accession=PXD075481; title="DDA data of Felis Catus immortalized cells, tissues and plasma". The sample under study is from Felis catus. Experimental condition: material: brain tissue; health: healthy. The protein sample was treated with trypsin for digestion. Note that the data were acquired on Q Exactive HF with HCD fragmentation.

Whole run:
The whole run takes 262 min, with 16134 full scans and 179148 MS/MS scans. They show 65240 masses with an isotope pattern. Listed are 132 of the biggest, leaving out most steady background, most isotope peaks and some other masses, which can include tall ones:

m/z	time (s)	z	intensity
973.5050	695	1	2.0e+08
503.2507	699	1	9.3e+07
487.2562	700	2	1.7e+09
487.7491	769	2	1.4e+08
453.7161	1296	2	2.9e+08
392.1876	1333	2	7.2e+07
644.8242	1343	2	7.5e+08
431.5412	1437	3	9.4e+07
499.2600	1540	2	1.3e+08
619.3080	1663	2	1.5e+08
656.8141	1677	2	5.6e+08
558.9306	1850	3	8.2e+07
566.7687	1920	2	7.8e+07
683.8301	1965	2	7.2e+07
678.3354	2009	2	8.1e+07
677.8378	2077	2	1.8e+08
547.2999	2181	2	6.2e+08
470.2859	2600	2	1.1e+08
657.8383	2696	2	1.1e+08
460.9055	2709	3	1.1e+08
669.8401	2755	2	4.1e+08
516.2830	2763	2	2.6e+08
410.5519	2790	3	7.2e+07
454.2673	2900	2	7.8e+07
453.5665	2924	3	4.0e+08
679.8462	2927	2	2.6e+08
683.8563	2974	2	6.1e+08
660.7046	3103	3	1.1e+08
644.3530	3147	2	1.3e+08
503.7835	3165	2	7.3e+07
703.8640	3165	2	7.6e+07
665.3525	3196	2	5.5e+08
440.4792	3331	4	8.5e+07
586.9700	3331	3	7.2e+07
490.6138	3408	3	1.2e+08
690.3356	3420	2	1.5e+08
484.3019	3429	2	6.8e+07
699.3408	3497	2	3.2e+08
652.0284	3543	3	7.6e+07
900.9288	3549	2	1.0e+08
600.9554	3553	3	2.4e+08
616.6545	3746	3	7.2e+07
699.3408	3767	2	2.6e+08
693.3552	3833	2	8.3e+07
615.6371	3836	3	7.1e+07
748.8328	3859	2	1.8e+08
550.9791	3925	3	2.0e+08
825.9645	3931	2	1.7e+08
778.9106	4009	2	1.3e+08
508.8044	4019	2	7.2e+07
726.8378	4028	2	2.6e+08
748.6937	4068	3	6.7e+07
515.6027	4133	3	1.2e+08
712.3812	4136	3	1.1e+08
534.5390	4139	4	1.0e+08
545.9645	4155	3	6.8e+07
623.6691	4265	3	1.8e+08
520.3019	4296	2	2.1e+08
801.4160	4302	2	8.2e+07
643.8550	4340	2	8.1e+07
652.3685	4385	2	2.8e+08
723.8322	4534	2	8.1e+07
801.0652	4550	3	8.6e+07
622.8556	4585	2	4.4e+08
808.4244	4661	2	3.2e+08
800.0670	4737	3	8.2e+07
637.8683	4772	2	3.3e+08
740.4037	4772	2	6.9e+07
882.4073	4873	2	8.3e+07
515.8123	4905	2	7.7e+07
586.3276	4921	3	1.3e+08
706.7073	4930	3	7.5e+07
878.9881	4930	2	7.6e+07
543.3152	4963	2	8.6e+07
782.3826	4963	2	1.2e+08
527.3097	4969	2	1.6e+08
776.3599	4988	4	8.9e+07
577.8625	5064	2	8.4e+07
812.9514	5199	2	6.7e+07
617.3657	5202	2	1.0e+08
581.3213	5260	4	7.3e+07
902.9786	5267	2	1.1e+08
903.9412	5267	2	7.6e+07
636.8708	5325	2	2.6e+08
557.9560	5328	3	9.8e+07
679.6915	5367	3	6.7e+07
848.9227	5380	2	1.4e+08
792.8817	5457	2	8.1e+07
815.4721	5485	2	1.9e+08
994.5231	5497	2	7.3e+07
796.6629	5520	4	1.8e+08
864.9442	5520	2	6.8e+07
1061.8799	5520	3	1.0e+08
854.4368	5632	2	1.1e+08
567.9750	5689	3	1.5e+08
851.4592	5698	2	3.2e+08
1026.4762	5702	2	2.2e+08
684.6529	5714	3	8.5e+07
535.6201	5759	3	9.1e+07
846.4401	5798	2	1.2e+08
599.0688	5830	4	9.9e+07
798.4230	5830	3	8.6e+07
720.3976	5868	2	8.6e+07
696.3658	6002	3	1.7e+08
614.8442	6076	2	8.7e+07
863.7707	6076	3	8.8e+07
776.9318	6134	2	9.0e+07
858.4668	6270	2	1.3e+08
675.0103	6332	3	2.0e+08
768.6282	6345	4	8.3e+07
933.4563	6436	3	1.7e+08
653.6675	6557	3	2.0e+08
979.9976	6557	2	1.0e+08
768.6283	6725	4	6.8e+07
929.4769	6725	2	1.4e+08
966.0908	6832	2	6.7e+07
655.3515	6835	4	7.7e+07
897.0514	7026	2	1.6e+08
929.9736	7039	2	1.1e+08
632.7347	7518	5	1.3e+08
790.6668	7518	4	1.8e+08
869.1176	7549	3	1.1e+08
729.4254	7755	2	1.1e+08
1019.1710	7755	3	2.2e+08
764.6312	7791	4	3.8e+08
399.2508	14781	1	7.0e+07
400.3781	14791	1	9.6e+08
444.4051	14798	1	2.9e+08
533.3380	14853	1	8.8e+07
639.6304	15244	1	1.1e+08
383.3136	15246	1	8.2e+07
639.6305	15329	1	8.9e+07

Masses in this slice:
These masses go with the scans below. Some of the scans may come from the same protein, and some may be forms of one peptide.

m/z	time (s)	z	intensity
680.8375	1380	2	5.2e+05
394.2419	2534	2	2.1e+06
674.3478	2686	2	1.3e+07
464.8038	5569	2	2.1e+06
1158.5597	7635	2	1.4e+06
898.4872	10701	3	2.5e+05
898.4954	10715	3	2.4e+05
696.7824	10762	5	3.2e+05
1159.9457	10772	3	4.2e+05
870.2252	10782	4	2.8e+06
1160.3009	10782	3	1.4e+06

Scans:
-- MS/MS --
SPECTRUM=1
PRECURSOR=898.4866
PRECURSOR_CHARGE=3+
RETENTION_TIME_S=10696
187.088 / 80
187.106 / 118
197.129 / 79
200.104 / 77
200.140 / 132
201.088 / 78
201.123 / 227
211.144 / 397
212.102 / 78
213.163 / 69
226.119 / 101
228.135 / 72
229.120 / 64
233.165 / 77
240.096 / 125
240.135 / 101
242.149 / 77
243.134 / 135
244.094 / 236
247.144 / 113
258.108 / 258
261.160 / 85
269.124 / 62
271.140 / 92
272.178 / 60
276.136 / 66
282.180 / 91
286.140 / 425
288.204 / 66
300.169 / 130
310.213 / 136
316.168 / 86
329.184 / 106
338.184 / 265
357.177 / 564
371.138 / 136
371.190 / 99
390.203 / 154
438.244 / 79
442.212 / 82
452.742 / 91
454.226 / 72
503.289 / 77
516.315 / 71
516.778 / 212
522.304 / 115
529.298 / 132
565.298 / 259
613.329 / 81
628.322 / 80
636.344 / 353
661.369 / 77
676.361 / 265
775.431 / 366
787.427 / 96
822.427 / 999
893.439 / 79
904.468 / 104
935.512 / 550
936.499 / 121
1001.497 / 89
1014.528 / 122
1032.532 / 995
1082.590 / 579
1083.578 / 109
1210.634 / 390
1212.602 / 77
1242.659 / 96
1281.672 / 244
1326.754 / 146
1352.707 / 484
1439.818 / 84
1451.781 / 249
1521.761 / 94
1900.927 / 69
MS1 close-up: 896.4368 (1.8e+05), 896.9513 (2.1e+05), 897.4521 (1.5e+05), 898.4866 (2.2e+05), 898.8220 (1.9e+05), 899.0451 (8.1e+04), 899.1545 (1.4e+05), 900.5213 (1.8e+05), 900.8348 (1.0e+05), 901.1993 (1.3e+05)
Peak identities:
338.184	y2
522.304	y4
636.344	y5
822.427	y6
935.512	y7
1082.590	y8
1210.634	y9
1281.672	y10
1352.707	y11
1451.781	y12
529.298	b5
676.361	b6
775.431	b7
904.468	b8
452.742	b8++
1032.532	b9
516.778	b9++
565.298	b10++
1242.659	b11
936.499	b17++
1014.528	b9-H2O
613.329	b11-NH3++
200.104	int(AQ)
201.123	int(VE-CO)
211.144	int(PL)
226.119	int(QP)
229.120	int(VE)
233.165	int(IF-CO)
240.096	int(EQ-H2O)
242.149	int(VAA)
247.144	int(FV)
258.108	int(EQ)
261.160	int(IF)
271.140	int(AAQ)
272.178	int(LW-CO)
276.136	int(QF)
300.169	int(LW)
310.213	int(PLV)
357.177	int(VEQ)
454.226	int(VEQP)
Rank 1: KGETIFVEQPLVAAQFLWNALYR
Estimated confidence: confident

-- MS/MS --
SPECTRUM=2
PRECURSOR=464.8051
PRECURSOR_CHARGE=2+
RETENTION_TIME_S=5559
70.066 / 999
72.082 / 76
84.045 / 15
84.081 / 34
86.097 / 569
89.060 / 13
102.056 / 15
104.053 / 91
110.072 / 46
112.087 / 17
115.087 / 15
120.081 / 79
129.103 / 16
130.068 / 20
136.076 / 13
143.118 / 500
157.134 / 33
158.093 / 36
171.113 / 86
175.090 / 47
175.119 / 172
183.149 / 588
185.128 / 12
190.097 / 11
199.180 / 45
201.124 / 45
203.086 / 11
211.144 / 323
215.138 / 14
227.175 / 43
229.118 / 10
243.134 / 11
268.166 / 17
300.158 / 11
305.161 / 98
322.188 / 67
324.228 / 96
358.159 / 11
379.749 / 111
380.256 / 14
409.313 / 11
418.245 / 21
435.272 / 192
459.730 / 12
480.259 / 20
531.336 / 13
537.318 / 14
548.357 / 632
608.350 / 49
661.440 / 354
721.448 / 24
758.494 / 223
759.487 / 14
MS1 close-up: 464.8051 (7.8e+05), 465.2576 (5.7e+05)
Peak identities:
175.119	y1
322.188	y2
435.272	y3
548.357	y4
661.440	y5
758.494	y6
379.749	y6++
171.113	b2
268.166	b3
158.093	y1-NH3
305.161	y2-NH3
418.245	y3-NH3
143.118	a2
183.149	int(LP-CO)
199.180	int(LL-CO)
211.144	int(LP)
227.175	int(LL)
324.228	int(LPL)
70.066	imm. P
86.097	imm. L/I
112.087	imm. R-NH3
120.081	imm. F
Rank 1: GLPLLIFR
Estimated confidence: confident

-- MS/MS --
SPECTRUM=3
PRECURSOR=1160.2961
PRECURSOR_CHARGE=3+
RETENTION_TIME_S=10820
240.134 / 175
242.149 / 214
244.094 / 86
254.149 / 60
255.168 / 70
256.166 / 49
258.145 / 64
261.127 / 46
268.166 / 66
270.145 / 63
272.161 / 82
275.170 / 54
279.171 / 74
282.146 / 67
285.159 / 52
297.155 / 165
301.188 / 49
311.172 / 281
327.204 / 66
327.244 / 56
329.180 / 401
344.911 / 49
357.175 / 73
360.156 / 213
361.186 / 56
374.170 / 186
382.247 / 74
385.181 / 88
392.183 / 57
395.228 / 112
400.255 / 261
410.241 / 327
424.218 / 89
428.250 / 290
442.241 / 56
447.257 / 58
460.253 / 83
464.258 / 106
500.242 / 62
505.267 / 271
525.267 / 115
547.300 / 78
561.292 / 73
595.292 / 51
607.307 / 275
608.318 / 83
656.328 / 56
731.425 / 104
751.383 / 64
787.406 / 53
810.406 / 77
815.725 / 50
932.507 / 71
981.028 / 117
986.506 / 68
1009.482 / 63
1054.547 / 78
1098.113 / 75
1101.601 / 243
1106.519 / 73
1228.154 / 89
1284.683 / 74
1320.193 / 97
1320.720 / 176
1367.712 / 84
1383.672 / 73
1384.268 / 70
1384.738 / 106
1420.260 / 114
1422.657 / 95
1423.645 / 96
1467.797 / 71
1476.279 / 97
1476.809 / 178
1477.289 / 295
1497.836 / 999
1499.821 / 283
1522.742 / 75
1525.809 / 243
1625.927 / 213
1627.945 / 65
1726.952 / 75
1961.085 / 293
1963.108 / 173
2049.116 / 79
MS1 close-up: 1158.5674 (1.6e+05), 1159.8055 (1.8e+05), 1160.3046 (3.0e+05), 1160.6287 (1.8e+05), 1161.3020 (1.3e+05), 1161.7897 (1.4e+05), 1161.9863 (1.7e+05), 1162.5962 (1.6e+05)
Peak identities:
547.300	y5
731.425	y7
1101.601	y11
1497.836	y14
1625.927	y15
1726.952	y16
932.507	y17++
1961.085	y18
981.028	y18++
1098.113	y20++
1476.279	y28++
1525.809	y29++
272.161	b3
329.180	b4
428.250	b5
1467.797	y28-NH3++
254.149	b3-H2O
311.172	b4-H2O
410.241	b5-H2O
301.188	a4
400.255	a5
242.149	int(LAG)
256.166	int(GVV)
327.204	int(TKP)
385.181	int(NAQA)
464.258	int(PHTK)
Rank 1: SLAGVVNAQALTSAFSPHTKPWIGLAEALGALMR selected as M+1
Estimated confidence: fairly confident

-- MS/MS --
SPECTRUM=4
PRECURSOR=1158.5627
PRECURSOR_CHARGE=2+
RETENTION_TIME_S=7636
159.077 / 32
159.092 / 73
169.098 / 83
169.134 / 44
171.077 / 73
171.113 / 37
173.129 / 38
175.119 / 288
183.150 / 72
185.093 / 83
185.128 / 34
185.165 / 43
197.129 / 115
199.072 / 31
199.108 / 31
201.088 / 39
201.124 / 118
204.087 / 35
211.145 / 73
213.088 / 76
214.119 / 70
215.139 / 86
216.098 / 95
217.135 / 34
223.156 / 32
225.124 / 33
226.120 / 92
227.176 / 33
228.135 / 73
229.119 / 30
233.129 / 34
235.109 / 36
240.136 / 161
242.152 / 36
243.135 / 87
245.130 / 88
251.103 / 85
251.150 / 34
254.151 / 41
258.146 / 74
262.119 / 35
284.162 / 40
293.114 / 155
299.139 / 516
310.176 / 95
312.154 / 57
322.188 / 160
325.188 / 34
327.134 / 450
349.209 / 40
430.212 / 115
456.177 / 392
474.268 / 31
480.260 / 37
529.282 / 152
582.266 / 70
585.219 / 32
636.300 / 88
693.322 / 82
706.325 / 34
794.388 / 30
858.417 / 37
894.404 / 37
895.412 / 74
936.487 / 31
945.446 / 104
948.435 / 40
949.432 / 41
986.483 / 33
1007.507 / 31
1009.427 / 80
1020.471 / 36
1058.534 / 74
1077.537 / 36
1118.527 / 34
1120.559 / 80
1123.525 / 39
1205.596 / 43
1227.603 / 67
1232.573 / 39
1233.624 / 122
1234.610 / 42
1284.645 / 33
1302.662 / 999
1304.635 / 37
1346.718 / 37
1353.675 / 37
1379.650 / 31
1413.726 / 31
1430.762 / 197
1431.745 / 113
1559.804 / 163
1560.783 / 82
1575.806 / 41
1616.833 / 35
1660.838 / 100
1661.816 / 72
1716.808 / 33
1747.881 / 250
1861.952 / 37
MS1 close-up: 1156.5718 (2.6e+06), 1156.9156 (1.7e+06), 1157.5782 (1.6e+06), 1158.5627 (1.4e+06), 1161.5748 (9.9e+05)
Peak identities:
175.119	y1
322.188	y2
582.266	y4
858.417	y6
945.446	y7
1058.534	y8
1205.596	y9
1302.662	y10
1430.762	y11
1559.804	y12
1660.838	y13
1747.881	y14
327.134	b2
456.177	b3
1284.645	y10-H2O
1413.726	y11-NH3
986.483	y16-H2O++
1353.675	b11-H2O
299.139	a2
173.129	int(IS-CO)
201.124	int(IS)
215.139	int(EI-CO)
217.135	int(PF-CO)
225.124	int(EI-H2O)
240.136	int(EK-H2O)
243.135	int(EI)
245.130	int(PF)
251.103	int(SY)
258.146	int(EK)
293.114	int(YE)
Rank 1: YYEISTEKPFLSYLMEFR
Estimated confidence: confident

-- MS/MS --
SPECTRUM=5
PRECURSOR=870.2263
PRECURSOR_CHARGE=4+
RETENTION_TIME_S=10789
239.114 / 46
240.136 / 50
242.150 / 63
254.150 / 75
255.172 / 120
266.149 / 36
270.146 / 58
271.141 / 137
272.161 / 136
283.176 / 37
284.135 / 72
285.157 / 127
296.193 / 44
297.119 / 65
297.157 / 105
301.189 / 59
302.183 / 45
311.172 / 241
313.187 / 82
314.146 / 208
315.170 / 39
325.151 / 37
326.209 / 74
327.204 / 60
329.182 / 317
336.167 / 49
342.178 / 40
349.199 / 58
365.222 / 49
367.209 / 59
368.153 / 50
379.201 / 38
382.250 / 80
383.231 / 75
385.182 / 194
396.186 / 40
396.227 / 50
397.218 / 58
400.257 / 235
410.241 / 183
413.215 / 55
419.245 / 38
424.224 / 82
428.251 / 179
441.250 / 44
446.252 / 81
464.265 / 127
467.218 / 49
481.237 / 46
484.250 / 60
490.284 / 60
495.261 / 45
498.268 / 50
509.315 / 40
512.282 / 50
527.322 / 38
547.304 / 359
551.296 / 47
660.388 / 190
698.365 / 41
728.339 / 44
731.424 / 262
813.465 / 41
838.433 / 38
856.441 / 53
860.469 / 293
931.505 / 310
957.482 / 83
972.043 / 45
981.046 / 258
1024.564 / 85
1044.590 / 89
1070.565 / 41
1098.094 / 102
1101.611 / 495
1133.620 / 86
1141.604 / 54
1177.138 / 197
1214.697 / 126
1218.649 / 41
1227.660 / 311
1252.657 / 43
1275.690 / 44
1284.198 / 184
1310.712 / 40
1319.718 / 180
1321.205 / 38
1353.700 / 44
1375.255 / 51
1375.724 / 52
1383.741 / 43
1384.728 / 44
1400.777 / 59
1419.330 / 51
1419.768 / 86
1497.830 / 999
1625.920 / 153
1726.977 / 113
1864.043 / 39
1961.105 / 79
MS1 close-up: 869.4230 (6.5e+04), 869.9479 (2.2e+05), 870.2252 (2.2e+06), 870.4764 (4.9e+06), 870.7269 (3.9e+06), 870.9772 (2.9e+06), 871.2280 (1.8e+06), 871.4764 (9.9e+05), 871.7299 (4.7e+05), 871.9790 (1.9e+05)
Peak identities:
419.245	y3
490.284	y4
547.304	y5
660.388	y6
731.424	y7
860.469	y8
931.505	y9
1044.590	y10
1101.611	y11
1214.697	y12
1400.777	y13
1497.830	y14
1625.920	y15
813.465	y15++
1726.977	y16
1864.043	y17
981.046	y18++
1098.094	y20++
1133.620	y21++
1177.138	y22++
1227.660	y23++
1284.198	y24++
1319.718	y25++
1383.741	y26++
272.161	b3
329.182	b4
428.251	b5
527.322	b6
972.043	y18-H2O++
1218.649	y23-H2O++
1275.690	y24-NH3++
1310.712	y25-H2O++
254.150	b3-H2O
311.172	b4-H2O
410.241	b5-H2O
509.315	b6-H2O
301.189	a4
400.257	a5
239.114	int(HT)
242.150	int(LAG)
271.141	int(AQA)
285.157	int(VNA)
313.187	int(VVN)
314.146	int(NAQ)
327.204	int(TKP)
336.167	int(PHT)
349.199	int(HTK-H2O)
367.209	int(HTK)
385.182	int(NAQA)
413.215	int(VNAQ)
464.265	int(PHTK)
Rank 1: SLAGVVNAQALTSAFSPHTKPWIGLAEALGALMR
Estimated confidence: confident

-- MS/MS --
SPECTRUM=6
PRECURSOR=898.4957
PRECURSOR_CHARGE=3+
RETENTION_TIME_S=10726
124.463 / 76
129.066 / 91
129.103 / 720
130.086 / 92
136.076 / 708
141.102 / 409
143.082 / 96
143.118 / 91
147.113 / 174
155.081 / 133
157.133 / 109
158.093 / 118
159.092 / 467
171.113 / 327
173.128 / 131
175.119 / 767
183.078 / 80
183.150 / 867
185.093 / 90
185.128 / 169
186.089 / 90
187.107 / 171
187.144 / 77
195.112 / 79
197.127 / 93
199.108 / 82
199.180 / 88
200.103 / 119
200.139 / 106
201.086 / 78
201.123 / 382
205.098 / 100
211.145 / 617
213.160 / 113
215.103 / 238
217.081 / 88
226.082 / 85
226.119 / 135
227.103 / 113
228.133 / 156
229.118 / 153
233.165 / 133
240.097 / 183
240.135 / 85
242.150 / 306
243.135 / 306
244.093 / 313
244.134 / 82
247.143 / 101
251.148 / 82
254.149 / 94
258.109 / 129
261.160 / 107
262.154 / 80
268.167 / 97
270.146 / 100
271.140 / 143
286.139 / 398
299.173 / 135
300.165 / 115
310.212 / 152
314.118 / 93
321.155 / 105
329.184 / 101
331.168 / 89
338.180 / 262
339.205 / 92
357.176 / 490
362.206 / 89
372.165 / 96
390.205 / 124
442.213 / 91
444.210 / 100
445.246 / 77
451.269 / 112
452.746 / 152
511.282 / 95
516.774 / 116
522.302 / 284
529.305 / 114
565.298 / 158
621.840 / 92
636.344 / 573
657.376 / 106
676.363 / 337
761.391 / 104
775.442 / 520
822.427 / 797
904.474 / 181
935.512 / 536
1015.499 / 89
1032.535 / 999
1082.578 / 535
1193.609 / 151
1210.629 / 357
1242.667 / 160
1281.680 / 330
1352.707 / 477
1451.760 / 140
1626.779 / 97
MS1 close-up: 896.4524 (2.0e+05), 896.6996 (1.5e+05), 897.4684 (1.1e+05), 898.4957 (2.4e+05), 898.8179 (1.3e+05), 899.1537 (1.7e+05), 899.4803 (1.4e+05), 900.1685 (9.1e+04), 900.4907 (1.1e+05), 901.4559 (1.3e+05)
Same precursor as scan 1. Shared peaks include scan 1's y5, y6, y7, y8, y9, y10, y11 and y12.
Peak identities:
175.119	y1
338.180	y2
451.269	y3
522.302	y4
636.344	y5
822.427	y6
935.512	y7
1082.578	y8
1210.629	y9
1281.680	y10
1352.707	y11
1451.760	y12
529.305	b5
676.363	b6
775.442	b7
904.474	b8
452.746	b8++
1032.535	b9
516.774	b9++
565.298	b10++
1242.667	b11
621.840	b11++
158.093	y1-NH3
321.155	y2-NH3
1193.609	y9-NH3
511.282	b5-H2O
1015.499	b9-NH3
143.082	int(AA)
143.118	int(VA-CO)
157.133	int(AL-CO)
171.113	int(VA)
183.150	int(PL-CO)
185.128	int(AL)
186.089	int(NA)
200.103	int(AQ)
201.123	int(VE-CO)
211.145	int(PL)
213.160	int(LV)
226.119	int(QP)
229.118	int(VE)
233.165	int(IF-CO)
240.097	int(EQ-H2O)
242.150	int(VAA)
247.143	int(FV)
258.109	int(EQ)
261.160	int(IF)
271.140	int(AAQ)
299.173	int(NAL)
310.212	int(PLV)
339.205	int(QPL)
357.176	int(VEQ)
362.206	int(TIF)
372.165	int(WNA)
136.076	imm. Y
159.092	imm. W
Rank 1: KGETIFVEQPLVAAQFLWNALYR
Estimated confidence: confident

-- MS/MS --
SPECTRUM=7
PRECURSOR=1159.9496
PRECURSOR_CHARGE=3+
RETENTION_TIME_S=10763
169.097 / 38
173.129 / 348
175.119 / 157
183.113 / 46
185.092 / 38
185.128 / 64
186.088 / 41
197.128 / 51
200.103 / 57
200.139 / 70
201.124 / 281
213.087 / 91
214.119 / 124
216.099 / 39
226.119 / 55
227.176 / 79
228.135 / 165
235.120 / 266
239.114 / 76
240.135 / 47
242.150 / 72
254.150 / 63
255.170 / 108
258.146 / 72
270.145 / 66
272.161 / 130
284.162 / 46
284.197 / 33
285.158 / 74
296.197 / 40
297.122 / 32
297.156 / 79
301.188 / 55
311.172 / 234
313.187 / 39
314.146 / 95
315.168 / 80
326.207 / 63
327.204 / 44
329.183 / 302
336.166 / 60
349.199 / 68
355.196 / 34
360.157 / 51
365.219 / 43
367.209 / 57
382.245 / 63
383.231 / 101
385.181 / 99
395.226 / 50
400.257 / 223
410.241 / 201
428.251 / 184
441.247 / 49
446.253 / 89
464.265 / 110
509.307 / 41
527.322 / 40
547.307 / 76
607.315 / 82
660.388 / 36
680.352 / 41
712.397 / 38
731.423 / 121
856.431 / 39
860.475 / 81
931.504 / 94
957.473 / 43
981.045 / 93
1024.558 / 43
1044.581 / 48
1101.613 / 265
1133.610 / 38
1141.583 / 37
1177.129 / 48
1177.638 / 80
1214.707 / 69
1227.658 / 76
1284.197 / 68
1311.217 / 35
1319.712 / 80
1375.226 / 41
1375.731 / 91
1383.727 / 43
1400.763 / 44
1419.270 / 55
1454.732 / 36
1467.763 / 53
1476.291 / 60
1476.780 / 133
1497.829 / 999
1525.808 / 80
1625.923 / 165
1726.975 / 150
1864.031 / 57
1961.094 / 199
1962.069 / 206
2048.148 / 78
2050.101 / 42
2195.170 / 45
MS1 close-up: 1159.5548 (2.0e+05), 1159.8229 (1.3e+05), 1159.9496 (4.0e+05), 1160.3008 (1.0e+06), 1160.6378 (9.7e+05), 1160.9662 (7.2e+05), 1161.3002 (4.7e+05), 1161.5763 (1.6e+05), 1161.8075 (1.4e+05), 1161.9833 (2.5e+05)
Same neutral mass as scan 5, in a different charge state and at about the same time. Shared peaks include that scan's y17, y18++, y21++, y22++, y23++, y24++, y25++ and y26++.
Peak identities:
175.119	y1
547.307	y5
660.388	y6
731.423	y7
860.475	y8
931.504	y9
1044.581	y10
1101.613	y11
1214.707	y12
1400.763	y13
1497.829	y14
1625.923	y15
1726.975	y16
1864.031	y17
1961.094	y18
981.045	y18++
2048.148	y19
2195.170	y20
1133.610	y21++
1177.129	y22++
1227.658	y23++
1284.197	y24++
1319.712	y25++
1383.727	y26++
1419.270	y27++
1476.291	y28++
1525.808	y29++
201.124	b2
272.161	b3
329.183	b4
428.251	b5
527.322	b6
712.397	b8
1311.217	y25-NH3++
1375.226	y26-NH3++
1467.763	y28-NH3++
183.113	b2-H2O
254.150	b3-H2O
311.172	b4-H2O
410.241	b5-H2O
509.307	b6-H2O
173.129	a2
301.188	a4
400.257	a5
185.092	int(SP)
185.128	int(LA)
186.088	int(NA)
200.103	int(AQ)
214.119	int(VN)
228.135	int(AGV)
235.120	int(PH)
239.114	int(HT)
242.150	int(LAG)
284.197	int(IGL)
285.158	int(VNA)
313.187	int(VVN)
314.146	int(NAQ)
327.204	int(TKP)
336.166	int(PHT)
349.199	int(HTK-H2O)
367.209	int(HTK)
385.181	int(NAQA)
464.265	int(PHTK)
1177.638	y22++ isotope
1375.731	y26-NH3++ isotope
1476.780	y28++ isotope
Rank 1: SLAGVVNAQALTSAFSPHTKPWIGLAEALGALMR
Estimated confidence: confident

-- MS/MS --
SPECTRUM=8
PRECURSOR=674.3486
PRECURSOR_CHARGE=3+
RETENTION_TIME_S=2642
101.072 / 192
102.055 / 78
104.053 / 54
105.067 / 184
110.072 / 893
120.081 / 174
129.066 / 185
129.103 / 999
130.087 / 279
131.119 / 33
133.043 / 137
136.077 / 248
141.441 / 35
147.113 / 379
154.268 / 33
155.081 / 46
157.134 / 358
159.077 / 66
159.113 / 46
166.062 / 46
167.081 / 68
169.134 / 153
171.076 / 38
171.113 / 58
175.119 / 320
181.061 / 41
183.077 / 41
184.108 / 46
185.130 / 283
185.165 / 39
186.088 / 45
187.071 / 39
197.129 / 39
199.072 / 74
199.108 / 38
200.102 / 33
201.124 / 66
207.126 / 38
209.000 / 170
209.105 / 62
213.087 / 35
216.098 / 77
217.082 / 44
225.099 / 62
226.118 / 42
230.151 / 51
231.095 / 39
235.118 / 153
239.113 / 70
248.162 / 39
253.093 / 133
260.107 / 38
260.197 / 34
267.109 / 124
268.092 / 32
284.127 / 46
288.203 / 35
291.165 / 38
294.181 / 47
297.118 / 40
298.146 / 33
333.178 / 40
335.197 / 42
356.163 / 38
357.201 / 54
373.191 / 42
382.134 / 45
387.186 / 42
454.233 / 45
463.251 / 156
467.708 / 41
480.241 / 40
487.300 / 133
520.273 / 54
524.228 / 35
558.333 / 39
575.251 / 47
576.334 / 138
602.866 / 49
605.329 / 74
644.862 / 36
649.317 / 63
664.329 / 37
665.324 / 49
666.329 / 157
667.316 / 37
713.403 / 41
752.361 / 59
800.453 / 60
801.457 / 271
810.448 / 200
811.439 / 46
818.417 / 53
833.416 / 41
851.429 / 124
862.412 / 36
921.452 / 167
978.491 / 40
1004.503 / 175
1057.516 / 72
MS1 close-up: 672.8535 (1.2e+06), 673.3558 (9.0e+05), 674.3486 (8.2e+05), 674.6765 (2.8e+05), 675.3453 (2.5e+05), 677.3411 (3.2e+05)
Peak identities:
147.113	y1
248.162	y2
335.197	y3
463.251	y5
576.334	y6
713.403	y7
357.201	y7++
810.448	y8
1057.516	y10
185.130	b2
665.324	b6
752.361	b7
851.429	b8
129.103	y1-H2O
130.087	y1-NH3
230.151	y2-H2O
558.333	y6-H2O
833.416	b8-H2O
157.134	a2
216.098	int(GAS)
102.055	imm. E
110.072	imm. H
133.043	imm. C(cam)
Rank 1: ALVDHESVISC(+57.02)PHLGASTK
Estimated confidence: confident

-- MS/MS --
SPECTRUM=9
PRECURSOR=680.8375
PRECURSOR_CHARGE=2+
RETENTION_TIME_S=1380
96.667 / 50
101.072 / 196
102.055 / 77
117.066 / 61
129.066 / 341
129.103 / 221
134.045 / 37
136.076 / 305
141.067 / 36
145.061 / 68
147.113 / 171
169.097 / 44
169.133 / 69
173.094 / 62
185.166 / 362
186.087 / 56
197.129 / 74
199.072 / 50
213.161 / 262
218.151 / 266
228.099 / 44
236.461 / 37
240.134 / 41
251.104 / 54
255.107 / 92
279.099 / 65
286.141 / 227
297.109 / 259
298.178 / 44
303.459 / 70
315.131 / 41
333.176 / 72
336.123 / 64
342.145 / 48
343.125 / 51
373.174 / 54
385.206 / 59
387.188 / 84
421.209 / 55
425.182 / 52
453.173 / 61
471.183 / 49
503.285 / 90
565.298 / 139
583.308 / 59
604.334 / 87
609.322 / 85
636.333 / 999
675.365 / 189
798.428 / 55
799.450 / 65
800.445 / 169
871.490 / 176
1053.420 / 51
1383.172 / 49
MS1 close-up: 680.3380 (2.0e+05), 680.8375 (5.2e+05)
Peak identities: -
Rank 1: not identified

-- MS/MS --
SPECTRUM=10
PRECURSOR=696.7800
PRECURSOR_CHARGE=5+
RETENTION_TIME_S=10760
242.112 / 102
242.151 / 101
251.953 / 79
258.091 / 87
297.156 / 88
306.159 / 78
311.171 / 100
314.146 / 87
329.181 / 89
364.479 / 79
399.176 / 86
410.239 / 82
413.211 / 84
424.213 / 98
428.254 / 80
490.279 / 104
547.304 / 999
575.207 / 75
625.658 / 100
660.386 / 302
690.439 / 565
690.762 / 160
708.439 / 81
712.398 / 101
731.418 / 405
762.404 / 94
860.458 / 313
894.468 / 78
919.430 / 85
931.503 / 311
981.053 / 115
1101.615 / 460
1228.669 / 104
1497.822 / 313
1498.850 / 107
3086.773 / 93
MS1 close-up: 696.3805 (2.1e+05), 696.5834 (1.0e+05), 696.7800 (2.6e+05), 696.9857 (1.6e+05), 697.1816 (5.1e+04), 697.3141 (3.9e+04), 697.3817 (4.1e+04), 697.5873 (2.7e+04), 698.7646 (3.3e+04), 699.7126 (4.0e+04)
Peak identities:
306.159	y2
490.279	y4
547.304	y5
660.386	y6
731.418	y7
860.458	y8
931.503	y9
1101.615	y11
1497.822	y14
981.053	y18++
329.181	b4
428.254	b5
712.398	b8
311.171	b4-H2O
410.239	b5-H2O
894.468	b10-NH3
242.151	int(LAG)
314.146	int(NAQ)
413.211	int(VNAQ)
Rank 1: SLAGVVNAQALTSAFSPHTKPWIGLAEALGALMR selected as M+2
Estimated confidence: leaning
Alternatives: SLAGVVNAQ(+0.98)ALTSAFSPHTKPWIGLAEALGALMR selected as M+1 (doubtful)
A deamidated peptide is hard to tell from a heavier isotope of the unmodified one.

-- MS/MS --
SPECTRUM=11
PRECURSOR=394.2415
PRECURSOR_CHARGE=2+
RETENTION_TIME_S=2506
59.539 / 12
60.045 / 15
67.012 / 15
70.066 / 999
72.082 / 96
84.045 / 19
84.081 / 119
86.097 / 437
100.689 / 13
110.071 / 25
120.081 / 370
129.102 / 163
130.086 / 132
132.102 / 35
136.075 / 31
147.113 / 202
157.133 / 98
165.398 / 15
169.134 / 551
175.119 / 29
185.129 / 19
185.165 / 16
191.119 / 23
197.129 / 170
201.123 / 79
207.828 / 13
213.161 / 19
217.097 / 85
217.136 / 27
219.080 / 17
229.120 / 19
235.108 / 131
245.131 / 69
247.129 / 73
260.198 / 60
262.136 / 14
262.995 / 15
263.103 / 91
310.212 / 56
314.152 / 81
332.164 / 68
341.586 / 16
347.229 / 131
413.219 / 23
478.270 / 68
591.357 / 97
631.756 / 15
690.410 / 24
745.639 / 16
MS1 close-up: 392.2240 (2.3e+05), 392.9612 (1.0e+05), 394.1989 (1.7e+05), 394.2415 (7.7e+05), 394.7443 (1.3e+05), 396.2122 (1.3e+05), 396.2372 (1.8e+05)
Peak identities:
147.113	y1
260.198	y2
347.229	y3
478.270	y4
591.357	y5
197.129	b2
310.212	b3
129.102	y1-H2O
130.086	y1-NH3
169.134	a2
185.165	int(VL-CO)
201.123	int(SL)
213.161	int(VL)
217.136	int(LM-CO)
219.080	int(MS)
245.131	int(LM)
314.152	int(LMS-H2O)
332.164	int(LMS)
60.045	imm. S
70.066	imm. P
72.082	imm. V
84.081	imm. K-NH3
86.097	imm. L/I
Rank 1: PVLMSLK
Estimated confidence: confident

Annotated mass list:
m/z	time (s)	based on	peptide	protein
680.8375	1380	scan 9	unlabelled	-
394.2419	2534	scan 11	PVLMSLK	CORO2B
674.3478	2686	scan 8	ALVDHESVISC(+57.02)PHLGASTK	PHGDH
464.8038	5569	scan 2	GLPLLIFR	PHGDH
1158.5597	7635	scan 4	YYEISTEKPFLSYLMEFR	CORO2B
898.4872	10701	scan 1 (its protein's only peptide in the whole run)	KGETIFVEQPLVAAQFLWNALYR	SMYD5 (rests on one peptide)
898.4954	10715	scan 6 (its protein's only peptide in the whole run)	KGETIFVEQPLVAAQFLWNALYR	SMYD5 (rests on one peptide)
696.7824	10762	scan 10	SLAGVVNAQALTSAFSPHTKPWIGLAEALGALMR selected as M+2 (uncertain)	PHGDH
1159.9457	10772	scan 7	SLAGVVNAQALTSAFSPHTKPWIGLAEALGALMR	PHGDH
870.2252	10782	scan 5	SLAGVVNAQALTSAFSPHTKPWIGLAEALGALMR	PHGDH
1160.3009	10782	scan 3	SLAGVVNAQALTSAFSPHTKPWIGLAEALGALMR selected as M+1	PHGDH

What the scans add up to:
- Scans 2, 3, 5, 7, 8 and 10: 3 peptides of D-3-phosphoglycerate dehydrogenase (PHGDH, A0ABI8A0S0). These scans cover residues 271-289, 311-344 and 462-469 of its 533 residues.
- Scans 4 and 11: 2 peptides of Coronin (CORO2B, A0ABI7Z424). These scans cover residues 326-343 and 421-427 of its 509 residues.